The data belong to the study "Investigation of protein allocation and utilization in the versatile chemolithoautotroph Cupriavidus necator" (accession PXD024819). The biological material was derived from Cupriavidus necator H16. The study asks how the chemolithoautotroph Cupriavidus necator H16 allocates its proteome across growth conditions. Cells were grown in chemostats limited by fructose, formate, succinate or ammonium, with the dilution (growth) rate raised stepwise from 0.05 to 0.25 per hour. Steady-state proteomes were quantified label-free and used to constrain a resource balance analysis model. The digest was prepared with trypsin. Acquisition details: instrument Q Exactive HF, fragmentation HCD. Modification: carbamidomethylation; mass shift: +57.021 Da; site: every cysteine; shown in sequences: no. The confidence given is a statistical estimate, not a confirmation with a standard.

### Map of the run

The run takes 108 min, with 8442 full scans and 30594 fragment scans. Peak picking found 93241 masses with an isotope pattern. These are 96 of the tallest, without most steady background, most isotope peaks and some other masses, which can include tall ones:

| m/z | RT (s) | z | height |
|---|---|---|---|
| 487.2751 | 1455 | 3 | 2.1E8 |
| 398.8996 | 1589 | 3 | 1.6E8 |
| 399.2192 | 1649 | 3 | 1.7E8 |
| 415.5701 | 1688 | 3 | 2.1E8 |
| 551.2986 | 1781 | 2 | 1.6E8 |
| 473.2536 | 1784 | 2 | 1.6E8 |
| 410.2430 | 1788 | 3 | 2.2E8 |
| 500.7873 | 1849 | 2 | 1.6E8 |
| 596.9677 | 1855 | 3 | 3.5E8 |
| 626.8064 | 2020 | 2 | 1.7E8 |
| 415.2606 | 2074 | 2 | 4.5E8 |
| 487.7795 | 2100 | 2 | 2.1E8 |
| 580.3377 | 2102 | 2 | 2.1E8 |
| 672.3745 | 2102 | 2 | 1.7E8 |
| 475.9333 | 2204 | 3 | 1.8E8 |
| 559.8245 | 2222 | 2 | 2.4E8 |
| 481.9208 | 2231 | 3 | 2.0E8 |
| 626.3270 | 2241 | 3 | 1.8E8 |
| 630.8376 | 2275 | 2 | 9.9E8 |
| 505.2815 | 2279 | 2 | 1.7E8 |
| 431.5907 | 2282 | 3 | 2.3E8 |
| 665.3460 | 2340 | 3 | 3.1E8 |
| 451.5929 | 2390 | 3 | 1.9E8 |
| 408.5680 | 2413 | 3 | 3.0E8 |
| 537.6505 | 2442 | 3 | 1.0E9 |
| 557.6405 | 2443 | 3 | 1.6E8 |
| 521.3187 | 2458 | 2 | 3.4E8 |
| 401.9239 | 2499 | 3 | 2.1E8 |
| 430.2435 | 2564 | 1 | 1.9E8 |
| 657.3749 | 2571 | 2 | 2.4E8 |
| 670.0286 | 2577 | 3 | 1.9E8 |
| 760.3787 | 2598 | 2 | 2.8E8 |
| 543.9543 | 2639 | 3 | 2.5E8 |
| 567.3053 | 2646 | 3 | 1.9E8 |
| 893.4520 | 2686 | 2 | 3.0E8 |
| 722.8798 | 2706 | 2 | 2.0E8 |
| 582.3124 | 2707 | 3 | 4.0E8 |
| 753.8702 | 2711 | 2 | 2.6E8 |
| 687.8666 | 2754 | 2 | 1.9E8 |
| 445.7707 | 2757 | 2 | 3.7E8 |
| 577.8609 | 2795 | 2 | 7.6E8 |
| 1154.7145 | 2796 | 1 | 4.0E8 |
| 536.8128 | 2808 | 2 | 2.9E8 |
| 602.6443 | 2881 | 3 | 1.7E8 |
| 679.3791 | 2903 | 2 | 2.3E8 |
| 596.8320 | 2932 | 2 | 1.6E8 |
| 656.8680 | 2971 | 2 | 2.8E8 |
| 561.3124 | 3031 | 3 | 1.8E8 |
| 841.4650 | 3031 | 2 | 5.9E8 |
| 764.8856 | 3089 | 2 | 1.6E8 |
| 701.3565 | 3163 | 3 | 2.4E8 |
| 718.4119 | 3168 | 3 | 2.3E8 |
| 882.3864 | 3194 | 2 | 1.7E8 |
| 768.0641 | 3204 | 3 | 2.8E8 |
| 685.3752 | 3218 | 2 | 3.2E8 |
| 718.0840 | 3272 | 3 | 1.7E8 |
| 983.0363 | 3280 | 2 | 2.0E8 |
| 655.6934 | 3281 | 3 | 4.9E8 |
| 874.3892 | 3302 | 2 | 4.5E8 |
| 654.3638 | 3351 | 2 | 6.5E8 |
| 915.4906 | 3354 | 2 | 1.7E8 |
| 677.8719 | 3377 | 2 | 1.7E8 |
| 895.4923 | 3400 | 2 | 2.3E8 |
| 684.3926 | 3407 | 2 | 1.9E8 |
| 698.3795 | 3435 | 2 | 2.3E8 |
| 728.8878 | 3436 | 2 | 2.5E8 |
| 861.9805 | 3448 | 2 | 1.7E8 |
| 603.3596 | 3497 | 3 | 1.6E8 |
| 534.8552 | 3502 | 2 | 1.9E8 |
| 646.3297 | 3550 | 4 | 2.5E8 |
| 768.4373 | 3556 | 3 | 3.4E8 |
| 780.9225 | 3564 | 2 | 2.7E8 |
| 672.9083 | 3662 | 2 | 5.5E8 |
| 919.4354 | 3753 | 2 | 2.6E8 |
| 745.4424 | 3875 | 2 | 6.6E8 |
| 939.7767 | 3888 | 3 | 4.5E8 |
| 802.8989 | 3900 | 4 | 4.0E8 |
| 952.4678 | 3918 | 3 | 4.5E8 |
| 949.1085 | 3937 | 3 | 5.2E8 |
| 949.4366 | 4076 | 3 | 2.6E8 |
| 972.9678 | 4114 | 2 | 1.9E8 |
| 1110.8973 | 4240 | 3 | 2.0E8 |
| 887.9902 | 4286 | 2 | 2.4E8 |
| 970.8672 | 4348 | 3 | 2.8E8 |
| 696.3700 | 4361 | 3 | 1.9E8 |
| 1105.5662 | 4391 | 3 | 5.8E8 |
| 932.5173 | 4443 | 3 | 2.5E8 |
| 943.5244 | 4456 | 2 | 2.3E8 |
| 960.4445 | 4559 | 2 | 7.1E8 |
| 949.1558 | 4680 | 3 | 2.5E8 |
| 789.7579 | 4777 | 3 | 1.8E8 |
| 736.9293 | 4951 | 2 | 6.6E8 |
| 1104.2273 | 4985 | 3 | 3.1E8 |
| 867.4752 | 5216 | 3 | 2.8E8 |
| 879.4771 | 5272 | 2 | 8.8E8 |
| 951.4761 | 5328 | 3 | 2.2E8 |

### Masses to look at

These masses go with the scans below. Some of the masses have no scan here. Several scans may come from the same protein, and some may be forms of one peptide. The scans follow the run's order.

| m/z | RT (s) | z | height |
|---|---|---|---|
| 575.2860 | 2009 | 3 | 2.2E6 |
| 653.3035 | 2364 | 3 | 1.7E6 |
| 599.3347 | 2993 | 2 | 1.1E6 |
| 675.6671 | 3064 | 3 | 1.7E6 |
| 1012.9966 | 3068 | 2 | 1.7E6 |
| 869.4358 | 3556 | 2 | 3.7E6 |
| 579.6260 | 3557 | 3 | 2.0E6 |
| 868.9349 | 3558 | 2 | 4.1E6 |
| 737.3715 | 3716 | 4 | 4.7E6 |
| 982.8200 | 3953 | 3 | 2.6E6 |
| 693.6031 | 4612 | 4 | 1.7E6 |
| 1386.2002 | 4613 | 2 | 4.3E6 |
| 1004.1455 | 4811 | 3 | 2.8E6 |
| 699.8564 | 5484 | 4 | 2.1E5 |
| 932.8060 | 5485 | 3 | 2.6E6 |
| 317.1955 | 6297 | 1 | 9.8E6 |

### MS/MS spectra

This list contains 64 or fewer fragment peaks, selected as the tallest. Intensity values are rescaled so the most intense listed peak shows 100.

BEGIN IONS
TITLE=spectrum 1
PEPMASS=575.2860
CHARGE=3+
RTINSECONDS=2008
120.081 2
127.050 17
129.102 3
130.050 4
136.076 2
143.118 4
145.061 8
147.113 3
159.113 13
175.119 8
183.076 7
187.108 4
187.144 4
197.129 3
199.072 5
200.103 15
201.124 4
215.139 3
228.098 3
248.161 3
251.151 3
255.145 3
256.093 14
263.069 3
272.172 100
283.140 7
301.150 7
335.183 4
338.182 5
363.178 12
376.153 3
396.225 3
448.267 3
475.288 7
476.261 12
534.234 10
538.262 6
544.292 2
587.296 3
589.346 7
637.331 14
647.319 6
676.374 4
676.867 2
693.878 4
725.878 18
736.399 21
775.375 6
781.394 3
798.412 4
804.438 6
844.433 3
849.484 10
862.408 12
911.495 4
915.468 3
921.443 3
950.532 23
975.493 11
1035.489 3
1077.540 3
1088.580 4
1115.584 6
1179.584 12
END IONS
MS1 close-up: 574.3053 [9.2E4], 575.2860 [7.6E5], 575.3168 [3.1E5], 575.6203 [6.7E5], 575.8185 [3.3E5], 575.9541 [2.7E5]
Possible sequences:
* GSEPGAHILSGAIM(ox)DPR	high
From: Electron transfer flavoprotein-ubiquinone oxidoreductase (fixC, Q0KC07)
Fragment annotation: 127.05 b2-H2O | 145.06 b2 | 175.12 y1 | 201.12 int LS | 251.15 int HI | 255.15 y2-NH3 | 256.09 b3-H2O | 263.07 int M(ox)D | 272.17 y2 | 363.18 int PGAH | 376.15 int IM(ox)D | 476.26 int PGAHI | 534.23 y4 | 589.35 int PGAHIL | 647.32 y5 | 693.88 y14-CH4SO 2+ | 725.88 y14 2+ | 775.38 y7 | 781.39 y15-H2O 2+ | 798.41 y8-CH4SO | 844.43 b9-H2O | 862.41 y8 | 911.50 y9-CH4SO | 975.49 y9 | 1077.54 b12 | 1088.58 y10

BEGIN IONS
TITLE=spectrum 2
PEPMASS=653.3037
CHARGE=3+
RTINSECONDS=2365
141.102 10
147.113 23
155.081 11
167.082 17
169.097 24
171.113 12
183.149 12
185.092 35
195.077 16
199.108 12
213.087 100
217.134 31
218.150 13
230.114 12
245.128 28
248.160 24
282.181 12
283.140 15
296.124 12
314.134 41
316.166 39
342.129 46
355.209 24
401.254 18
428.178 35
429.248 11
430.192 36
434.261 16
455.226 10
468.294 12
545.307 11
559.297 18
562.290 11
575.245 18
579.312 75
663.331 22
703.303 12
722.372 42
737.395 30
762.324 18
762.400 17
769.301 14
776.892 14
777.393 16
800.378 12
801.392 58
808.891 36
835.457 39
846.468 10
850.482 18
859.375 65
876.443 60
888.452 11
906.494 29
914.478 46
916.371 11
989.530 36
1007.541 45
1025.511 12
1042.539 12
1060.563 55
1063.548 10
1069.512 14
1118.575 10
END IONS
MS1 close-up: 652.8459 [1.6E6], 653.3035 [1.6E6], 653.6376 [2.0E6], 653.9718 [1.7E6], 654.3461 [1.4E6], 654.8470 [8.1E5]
Possible sequences:
* (+26)-EGEPTDNFQLGM(ox)ELHAK	fairly high
From: Electron transfer flavoprotein-ubiquinone oxidoreductase (fixC, Q0KC07)
Fragment annotation: 147.11 y1 | 185.09 a2 | 195.08 b2-H2O | 213.09 b2 | 218.15 y2 | 314.13 a3 | 342.13 b3 | 355.21 y3 | 428.18 int PTDN | 468.29 y4 | 575.25 int PTDNF | 703.30 int PTDNFQ | 737.40 y7-CH4SO | 769.30 b7 | 776.89 y14-CH4SO 2+ | 777.39 y14-CH4SO 2+ isotope | 800.38 y14-NH3 2+ | 801.39 y7 | 808.89 y14 2+ | 850.48 y8-CH4SO | 914.48 y8 | 916.37 b8 | 1025.51 y9-NH3 | 1042.54 y9

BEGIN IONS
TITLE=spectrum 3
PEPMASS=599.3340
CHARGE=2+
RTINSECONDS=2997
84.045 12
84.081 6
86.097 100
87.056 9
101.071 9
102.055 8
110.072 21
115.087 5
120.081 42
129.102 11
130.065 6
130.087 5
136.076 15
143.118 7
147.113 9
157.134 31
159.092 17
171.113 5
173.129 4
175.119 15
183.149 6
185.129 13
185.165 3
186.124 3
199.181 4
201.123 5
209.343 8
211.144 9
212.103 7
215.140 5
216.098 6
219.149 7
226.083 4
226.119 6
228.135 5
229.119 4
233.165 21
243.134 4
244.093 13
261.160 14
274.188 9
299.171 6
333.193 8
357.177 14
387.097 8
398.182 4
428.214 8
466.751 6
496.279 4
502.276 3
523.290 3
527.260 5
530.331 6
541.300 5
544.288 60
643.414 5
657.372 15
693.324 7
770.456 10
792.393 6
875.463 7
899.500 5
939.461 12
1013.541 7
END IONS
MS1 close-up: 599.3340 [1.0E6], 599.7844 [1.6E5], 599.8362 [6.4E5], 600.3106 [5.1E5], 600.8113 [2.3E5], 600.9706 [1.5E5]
Possible sequences:
* ALNELIPNWK	high
From: Electron transfer flavoprotein-ubiquinone oxidoreductase (fixC, Q0KC07)
Fragment annotation: 84.05 immonium E-H2O | 84.08 immonium K-NH3 | 86.10 immonium L/I | 87.06 immonium N | 102.06 immonium E | 129.10 y1-H2O | 130.09 y1-NH3 | 147.11 y1 | 157.13 a2 | 159.09 immonium W | 183.15 int IP-CO | 185.13 b2 | 211.14 int IP | 212.10 int PN | 215.14 int EL-CO | 216.10 int NE-CO | 226.08 int NE-H2O | 228.14 int LN | 243.13 int EL | 244.09 int NE | 299.17 b3 | 333.19 y2 | 357.18 int LNE | 398.18 int PNW | 428.21 b4 | 523.29 b5-H2O | 527.26 y4-NH3 | 541.30 b5 | 544.29 y4 | 657.37 y5 | 770.46 y6 | 899.50 y7 | 1013.54 y8

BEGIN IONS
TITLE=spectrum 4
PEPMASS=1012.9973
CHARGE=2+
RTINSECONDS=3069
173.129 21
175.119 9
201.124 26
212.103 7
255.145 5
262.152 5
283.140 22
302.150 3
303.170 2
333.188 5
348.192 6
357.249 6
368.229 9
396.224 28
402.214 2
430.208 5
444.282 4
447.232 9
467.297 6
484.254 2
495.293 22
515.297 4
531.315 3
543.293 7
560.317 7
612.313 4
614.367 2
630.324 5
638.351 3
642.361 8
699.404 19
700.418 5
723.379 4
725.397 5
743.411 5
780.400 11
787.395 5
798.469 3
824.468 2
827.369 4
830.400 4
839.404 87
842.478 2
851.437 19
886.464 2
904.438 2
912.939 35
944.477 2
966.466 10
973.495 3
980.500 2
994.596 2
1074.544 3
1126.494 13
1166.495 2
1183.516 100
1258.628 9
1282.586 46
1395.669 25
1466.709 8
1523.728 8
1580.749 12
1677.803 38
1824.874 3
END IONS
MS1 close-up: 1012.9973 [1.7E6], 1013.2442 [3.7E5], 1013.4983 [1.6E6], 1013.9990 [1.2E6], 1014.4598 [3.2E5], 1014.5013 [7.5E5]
Possible sequences:
* TVFPGGALVGCDAGYLNASR	high
From: Electron transfer flavoprotein-ubiquinone oxidoreductase (fixC, Q0KC07)
Fragment annotation: 173.13 a2 | 175.12 y1 | 201.12 b2 | 212.10 int PGG | 262.15 y2 | 283.14 int PGGA | 302.15 int FPG | 333.19 y3 | 348.19 b3 | 396.22 int PGGAL | 430.21 y4-NH3 | 447.23 y4 | 484.25 b5-H2O | 495.29 int PGGALV | 543.29 y5-NH3 | 560.32 y5 | 612.31 b7-H2O | 630.32 b7 | 723.38 y6 | 725.40 b8-H2O | 743.41 b8 | 780.40 y7 | 824.47 b9-H2O | 830.40 y17-H2O 2+ | 839.40 y17 2+ | 842.48 b9 | 851.44 y8 | 912.94 y18 2+ | 966.47 y9 | 1126.49 y10 | 1166.50 y11-NH3 | 1183.52 y11 | 1282.59 y12 | 1395.67 y13 | 1466.71 y14 | 1523.73 y15 | 1580.75 y16 | 1677.80 y17 | 1824.87 y18

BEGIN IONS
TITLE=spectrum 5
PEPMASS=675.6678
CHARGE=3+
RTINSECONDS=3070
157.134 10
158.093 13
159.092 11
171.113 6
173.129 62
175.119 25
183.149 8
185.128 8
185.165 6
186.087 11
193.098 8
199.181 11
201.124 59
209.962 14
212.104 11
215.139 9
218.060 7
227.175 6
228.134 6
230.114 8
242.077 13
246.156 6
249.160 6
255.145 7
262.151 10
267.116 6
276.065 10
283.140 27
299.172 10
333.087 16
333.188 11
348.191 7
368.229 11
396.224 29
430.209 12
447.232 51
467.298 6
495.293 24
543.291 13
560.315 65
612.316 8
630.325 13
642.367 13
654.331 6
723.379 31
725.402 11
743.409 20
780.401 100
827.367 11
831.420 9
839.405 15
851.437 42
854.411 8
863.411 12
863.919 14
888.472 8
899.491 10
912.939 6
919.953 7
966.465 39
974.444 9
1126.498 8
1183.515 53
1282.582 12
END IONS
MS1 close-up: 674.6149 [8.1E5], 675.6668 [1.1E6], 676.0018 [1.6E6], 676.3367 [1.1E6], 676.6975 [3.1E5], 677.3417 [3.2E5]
The same neutral mass as scan 4, at another charge and at about the same time. Recurring here: scan 4's y7, y8, y9, y10, y11, y12, y17 2+ and y18 2+.
Possible sequences:
* TVFPGGALVGCDAGYLNASR	high
From: Electron transfer flavoprotein-ubiquinone oxidoreductase (fixC, Q0KC07)
Fragment annotation: 157.13 int AL-CO | 158.09 y1-NH3 | 173.13 a2 | 175.12 y1 | 185.13 int AL | 186.09 int NA | 201.12 b2 | 212.10 int PGG | 218.06 int GC | 228.13 int LN | 262.15 y2 | 276.07 int CD | 283.14 int PGGA | 299.17 int LNA | 333.09 int GCD | 333.19 y3 | 348.19 b3 | 396.22 int PGGAL | 430.21 y4-NH3 | 447.23 y4 | 495.29 int PGGALV | 543.29 y5-NH3 | 560.32 y5 | 612.32 b7-H2O | 630.33 b7 | 723.38 y6 | 725.40 b8-H2O | 743.41 b8 | 780.40 y7 | 839.41 y17 2+ | 851.44 y8 | 899.49 b10 | 912.94 y18 2+ | 966.47 y9 | 1126.50 y10 | 1183.52 y11 | 1282.58 y12

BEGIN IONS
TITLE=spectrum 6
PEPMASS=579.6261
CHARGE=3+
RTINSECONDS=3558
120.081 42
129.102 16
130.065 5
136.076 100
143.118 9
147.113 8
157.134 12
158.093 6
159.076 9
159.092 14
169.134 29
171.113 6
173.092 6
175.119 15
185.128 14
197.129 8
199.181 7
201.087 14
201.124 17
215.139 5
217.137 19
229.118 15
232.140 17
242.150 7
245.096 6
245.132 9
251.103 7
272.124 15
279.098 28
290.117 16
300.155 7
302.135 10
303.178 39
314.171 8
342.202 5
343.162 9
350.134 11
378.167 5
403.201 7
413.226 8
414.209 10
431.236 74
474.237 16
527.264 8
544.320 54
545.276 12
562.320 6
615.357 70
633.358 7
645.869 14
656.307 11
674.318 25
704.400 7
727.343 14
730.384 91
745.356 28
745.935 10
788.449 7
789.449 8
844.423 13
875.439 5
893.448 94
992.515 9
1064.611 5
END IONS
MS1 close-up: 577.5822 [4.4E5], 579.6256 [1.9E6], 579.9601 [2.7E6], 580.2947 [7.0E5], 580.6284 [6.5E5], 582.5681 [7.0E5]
Possible sequences:
* TGMLAAEAVYDALQAGR	high
From: Electron transfer flavoprotein-ubiquinone oxidoreductase (fixC, Q0KC07)
Fragment annotation: 136.08 immonium Y | 143.12 int AV-CO | 157.13 int LA-CO | 158.09 y1-NH3 | 159.08 b2 | 171.11 int AV | 173.09 int AE-CO | 175.12 y1 | 185.13 int LA | 201.09 int AE | 217.14 int ML-CO | 232.14 y2 | 242.15 int LQ | 245.13 int ML | 251.10 int YD-CO | 272.12 int AAE | 279.10 int YD | 290.12 b3 | 300.16 int EAV | 303.18 y3 | 343.16 int AAEA | 350.13 int YDA | 378.17 int VYD | 403.20 b4 | 413.23 y4-H2O | 414.21 y4-NH3 | 431.24 y4 | 474.24 b5 | 527.26 b6-H2O | 544.32 y5 | 545.28 b6 | 615.36 y6 | 656.31 b7-H2O | 674.32 b7 | 727.34 b8-H2O | 730.38 y7 | 745.36 b8 | 844.42 b9 | 875.44 y8-H2O | 893.45 y8 | 992.52 y9

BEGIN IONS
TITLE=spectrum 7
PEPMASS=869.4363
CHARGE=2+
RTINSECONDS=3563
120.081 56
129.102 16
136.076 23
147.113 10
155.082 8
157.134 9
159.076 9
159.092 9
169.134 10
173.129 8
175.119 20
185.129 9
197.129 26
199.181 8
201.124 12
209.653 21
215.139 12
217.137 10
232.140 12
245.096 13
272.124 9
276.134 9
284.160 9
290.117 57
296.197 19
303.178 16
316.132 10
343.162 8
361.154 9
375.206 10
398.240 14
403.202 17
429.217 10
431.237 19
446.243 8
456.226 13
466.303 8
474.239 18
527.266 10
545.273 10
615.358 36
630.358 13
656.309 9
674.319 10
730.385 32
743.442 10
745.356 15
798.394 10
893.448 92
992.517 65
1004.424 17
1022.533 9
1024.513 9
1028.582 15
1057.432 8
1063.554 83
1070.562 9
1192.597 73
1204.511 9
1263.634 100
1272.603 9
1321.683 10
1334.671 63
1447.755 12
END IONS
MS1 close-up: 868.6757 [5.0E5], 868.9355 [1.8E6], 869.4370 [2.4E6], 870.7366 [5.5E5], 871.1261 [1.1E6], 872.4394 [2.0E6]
Possible sequences:
* TGMLAAEAVYDALQAGR isolated at M+1	high
From: Electron transfer flavoprotein-ubiquinone oxidoreductase (fixC, Q0KC07)
Fragment annotation: 136.08 immonium Y | 157.13 int LA-CO | 159.08 b2 | 175.12 y1 | 185.13 int LA | 232.14 y2 | 272.12 int AAE | 290.12 b3 | 303.18 y3 | 343.16 int AAEA | 375.21 a4 | 403.20 b4 | 431.24 y4 | 446.24 a5 | 456.23 b5-H2O | 474.24 b5 | 527.27 b6-H2O | 545.27 b6 | 615.36 y6 | 656.31 b7-H2O | 674.32 b7 | 730.39 y7 | 745.36 b8 | 893.45 y8 | 992.52 y9 | 1063.55 y10 | 1192.60 y11 | 1263.63 y12 | 1334.67 y13 | 1447.76 y14

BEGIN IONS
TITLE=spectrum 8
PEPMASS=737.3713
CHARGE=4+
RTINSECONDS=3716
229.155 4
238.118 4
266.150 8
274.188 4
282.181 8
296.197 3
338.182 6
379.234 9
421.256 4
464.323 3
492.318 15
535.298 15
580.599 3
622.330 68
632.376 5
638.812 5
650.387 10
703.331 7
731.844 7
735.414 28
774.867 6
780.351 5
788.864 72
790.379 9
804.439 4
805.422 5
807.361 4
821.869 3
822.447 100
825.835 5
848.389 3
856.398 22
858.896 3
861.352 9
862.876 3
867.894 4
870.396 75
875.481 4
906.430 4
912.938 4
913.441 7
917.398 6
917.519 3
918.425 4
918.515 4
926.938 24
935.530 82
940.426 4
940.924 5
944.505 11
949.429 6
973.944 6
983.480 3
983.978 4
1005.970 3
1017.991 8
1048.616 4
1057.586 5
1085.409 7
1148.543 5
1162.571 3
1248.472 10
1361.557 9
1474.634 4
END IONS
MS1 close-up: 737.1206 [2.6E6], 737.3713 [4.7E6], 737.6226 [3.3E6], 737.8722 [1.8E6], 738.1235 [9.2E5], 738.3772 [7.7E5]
Possible sequences:
* GTPPALLPECFHNEGNYIISLSNFVR isolated at M+1	fairly high
From: Electron transfer flavoprotein-ubiquinone oxidoreductase (fixC, Q0KC07)
Fragment annotation: 238.12 b3-H2O | 266.15 int PPA | 274.19 y2 | 282.18 int PAL | 379.23 int PPAL | 421.26 y3 | 492.32 int PPALL | 535.30 y4 | 622.33 y5 | 632.38 b7-H2O | 650.39 b7 | 735.41 y6 | 804.44 y7-H2O | 805.42 y7-NH3 | 822.45 y7 | 858.90 b16-H2O 2+ | 867.89 b16 2+ | 917.52 y8-H2O | 918.52 y8-H2O isotope | 935.53 y8 | 940.43 b17-H2O 2+ | 940.92 b17-NH3 2+ | 949.43 b17 2+ | 1005.97 b18 2+ | 1048.62 y9 | 1148.54 y19 2+ | 1162.57 b21 2+

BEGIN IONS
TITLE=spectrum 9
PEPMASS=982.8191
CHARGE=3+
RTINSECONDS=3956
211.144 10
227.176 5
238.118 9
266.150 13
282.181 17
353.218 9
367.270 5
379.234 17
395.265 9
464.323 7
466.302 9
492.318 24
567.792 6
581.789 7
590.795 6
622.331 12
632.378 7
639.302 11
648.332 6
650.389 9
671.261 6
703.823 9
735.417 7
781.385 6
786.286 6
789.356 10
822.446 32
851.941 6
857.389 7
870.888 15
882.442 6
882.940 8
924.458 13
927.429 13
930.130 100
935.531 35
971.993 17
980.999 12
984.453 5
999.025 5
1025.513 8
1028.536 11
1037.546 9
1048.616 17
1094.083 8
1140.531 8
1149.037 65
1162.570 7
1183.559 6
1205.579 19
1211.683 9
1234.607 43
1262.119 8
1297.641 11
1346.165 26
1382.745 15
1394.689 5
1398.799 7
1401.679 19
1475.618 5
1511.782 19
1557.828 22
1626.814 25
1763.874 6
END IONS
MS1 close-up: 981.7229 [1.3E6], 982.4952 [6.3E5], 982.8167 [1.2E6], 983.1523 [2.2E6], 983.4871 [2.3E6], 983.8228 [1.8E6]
Possible sequences:
* GTPPALLPECFHN(deam)EGNYIISLSNFVR	high
From: Electron transfer flavoprotein-ubiquinone oxidoreductase (fixC, Q0KC07)
Fragment annotation: 238.12 b3-H2O | 266.15 int PPA | 282.18 int PAL | 379.23 int PPAL | 395.27 int PALL | 492.32 int PPALL | 622.33 y5 | 632.38 b7-H2O | 650.39 b7 | 671.26 int PECFH | 735.42 y6 | 786.29 int PECFHN(deam) | 822.45 y7 | 882.44 y15 2+ | 882.94 y15 2+ isotope | 930.13 y24 3+ | 935.53 y8 | 1048.62 y9 | 1140.53 y19-NH3 2+ | 1149.04 y19 2+ | 1205.58 y20 2+ | 1211.68 y10 | 1262.12 y21 2+ | 1297.64 y22 2+ | 1346.17 y23 2+ | 1382.75 y12 | 1394.69 y24 2+ | 1511.78 y13 | 1626.81 y14 | 1763.87 y15

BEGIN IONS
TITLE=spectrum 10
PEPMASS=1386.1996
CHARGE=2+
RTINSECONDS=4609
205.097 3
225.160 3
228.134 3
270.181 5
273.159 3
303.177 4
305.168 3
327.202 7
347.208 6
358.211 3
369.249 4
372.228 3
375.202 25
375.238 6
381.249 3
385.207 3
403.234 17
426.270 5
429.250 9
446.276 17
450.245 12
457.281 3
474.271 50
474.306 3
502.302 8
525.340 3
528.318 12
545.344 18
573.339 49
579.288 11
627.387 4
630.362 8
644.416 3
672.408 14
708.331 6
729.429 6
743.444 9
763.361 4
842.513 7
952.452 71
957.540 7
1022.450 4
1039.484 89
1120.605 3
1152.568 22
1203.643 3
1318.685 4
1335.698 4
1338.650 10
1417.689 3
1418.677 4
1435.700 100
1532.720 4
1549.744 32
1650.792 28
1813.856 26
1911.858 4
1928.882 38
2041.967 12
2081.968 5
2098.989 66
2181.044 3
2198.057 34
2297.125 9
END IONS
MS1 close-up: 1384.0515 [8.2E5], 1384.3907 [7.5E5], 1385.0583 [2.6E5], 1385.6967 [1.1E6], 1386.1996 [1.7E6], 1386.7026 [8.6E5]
Possible sequences:
* VAVGFVVGLDYTNPWLSPFEEFQR isolated at M+1	high
From: Electron transfer flavoprotein-ubiquinone oxidoreductase (fixC, Q0KC07)
Fragment annotation: 205.10 int GF | 228.13 int AVG | 270.18 b3 | 303.18 y2 | 327.20 b4 | 369.25 int VVGL | 375.20 int AVGF | 385.21 int VGLD | 403.23 int VGFV | 446.28 a5 | 450.25 y3 | 474.27 b5 | 545.34 a6 | 573.34 b6 | 579.29 y4 | 644.42 a7 | 672.41 b7 | 708.33 y5 | 729.43 b8 | 842.51 b9 | 952.45 y7 | 957.54 b10 | 1022.45 y8-NH3 | 1039.48 y8 | 1120.61 b11 | 1152.57 y9 | 1203.64 b12-H2O | 1335.70 b13 | 1338.65 y10 | 1417.69 y11-H2O | 1418.68 y11-NH3 | 1435.70 y11 | 1532.72 y12-NH3 | 1549.74 y12 | 1650.79 y13 | 1813.86 y14 | 1911.86 y15-NH3 | 1928.88 y15 | 2041.97 y16 | 2081.97 y17-NH3 | 2098.99 y17 | 2181.04 y18-NH3 | 2198.06 y18 | 2297.13 y19

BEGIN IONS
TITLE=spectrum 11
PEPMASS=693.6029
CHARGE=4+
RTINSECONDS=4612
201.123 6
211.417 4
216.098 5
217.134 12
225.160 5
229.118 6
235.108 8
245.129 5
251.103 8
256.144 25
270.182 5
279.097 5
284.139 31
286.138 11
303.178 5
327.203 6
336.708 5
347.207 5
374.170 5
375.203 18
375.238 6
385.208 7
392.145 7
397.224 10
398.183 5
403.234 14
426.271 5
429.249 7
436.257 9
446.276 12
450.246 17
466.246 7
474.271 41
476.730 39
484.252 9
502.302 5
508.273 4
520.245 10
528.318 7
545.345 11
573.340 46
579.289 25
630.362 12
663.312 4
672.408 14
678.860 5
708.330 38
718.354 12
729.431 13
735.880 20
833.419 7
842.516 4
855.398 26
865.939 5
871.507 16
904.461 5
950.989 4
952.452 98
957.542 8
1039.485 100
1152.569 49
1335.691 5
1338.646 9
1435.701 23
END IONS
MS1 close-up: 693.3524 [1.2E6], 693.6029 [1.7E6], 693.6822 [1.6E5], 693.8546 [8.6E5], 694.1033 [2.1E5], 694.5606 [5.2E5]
Possible sequences:
* VAVGFVVGLDYTNPWLSPFEEFQR isolated at M+1	high
From: Electron transfer flavoprotein-ubiquinone oxidoreductase (fixC, Q0KC07)
Fragment annotation: 201.12 int LS | 216.10 int TN | 217.13 int PF-CO | 229.12 int LD | 245.13 int PF | 251.10 int DY-CO | 256.14 int PW-CO | 270.18 b3 | 279.10 int DY | 284.14 int PW | 286.14 int GLD | 303.18 y2 | 327.20 b4 | 374.17 int PFE | 375.20 int AVGF | 385.21 int VGLD | 397.22 int PWL | 398.18 int NPW | 403.23 int VGFV | 446.28 a5 | 450.25 y3 | 474.27 b5 | 476.73 y7 2+ | 484.25 int PWLS | 520.25 y8 2+ | 545.35 a6 | 573.34 b6 | 579.29 y4 | 672.41 b7 | 708.33 y5 | 718.35 y11 2+ | 729.43 b8 | 842.52 b9 | 855.40 y6 | 952.45 y7 | 957.54 b10 | 1039.49 y8 | 1152.57 y9 | 1335.69 b13 | 1338.65 y10 | 1435.70 y11

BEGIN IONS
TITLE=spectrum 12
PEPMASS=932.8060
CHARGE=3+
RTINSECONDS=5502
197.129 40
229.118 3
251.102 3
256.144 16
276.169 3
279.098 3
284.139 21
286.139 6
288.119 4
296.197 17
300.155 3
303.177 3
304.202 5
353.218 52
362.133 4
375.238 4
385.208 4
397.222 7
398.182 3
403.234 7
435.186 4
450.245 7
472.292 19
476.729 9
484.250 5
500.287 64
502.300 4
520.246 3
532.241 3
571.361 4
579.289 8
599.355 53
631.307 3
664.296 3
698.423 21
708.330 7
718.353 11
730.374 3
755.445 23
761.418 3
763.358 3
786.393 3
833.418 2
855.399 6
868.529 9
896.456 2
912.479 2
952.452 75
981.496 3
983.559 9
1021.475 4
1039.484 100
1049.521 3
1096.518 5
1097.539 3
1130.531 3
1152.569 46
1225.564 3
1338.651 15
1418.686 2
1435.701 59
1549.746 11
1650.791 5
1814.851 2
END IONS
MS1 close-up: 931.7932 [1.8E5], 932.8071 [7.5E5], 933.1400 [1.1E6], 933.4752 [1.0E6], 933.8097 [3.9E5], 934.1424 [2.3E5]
Possible sequences:
* (+26)-VAVGFVVGLDYTNPWLSPFEEFQR	fairly high
From: Electron transfer flavoprotein-ubiquinone oxidoreductase (fixC, Q0KC07)
Fragment annotation: 197.13 b2 | 229.12 int LD | 251.10 int DY-CO | 256.14 int PW-CO | 279.10 int DY | 284.14 int PW | 286.14 int GLD | 296.20 b3 | 303.18 y2 | 353.22 b4 | 385.21 int VGLD | 397.22 int PWL | 398.18 int NPW | 403.23 int VGFV | 450.25 y3 | 472.29 a5 | 476.73 y7 2+ | 500.29 b5 | 520.25 y8 2+ | 571.36 a6 | 579.29 y4 | 599.36 b6 | 698.42 b7 | 708.33 y5 | 718.35 y11 2+ | 755.45 b8 | 855.40 y6 | 868.53 b9 | 952.45 y7 | 983.56 b10 | 1039.48 y8 | 1152.57 y9 | 1338.65 y10 | 1435.70 y11 | 1549.75 y12 | 1650.79 y13

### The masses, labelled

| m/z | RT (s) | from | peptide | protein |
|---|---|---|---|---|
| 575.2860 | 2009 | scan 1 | GSEPGAHILSGAIM(ox)DPR | fixC |
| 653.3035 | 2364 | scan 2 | (+26)-EGEPTDNFQLGM(ox)ELHAK | fixC |
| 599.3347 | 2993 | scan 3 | ALNELIPNWK | fixC |
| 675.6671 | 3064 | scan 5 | TVFPGGALVGCDAGYLNASR | fixC |
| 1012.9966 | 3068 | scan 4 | TVFPGGALVGCDAGYLNASR | fixC |
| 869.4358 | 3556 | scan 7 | TGMLAAEAVYDALQAGR isolated at M+1 | fixC |
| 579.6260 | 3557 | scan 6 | TGMLAAEAVYDALQAGR | fixC |
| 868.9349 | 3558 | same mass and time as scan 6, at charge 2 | TGMLAAEAVYDALQAGR | fixC |
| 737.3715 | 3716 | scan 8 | GTPPALLPECFHNEGNYIISLSNFVR isolated at M+1 | fixC |
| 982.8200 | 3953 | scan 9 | GTPPALLPECFHN(deam)EGNYIISLSNFVR | fixC |
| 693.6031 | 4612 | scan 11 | VAVGFVVGLDYTNPWLSPFEEFQR isolated at M+1 | fixC |
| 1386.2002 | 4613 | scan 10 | VAVGFVVGLDYTNPWLSPFEEFQR isolated at M+1 | fixC |
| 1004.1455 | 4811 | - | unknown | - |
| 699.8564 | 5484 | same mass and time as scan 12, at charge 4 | (+26)-VAVGFVVGLDYTNPWLSPFEEFQR | fixC |
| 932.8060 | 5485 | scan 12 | (+26)-VAVGFVVGLDYTNPWLSPFEEFQR | fixC |
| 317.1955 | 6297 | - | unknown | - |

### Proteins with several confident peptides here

- Scans 1, 2, 3, 4, 5, 6, 7, 8, 9, 10, 11 and 12: 7 peptides of Electron transfer flavoprotein-ubiquinone oxidoreductase (fixC, Q0KC07). These scans cover residues 55-81, 106-131, 174-190, 267-290, 325-344 and 354-370 of its 562 residues.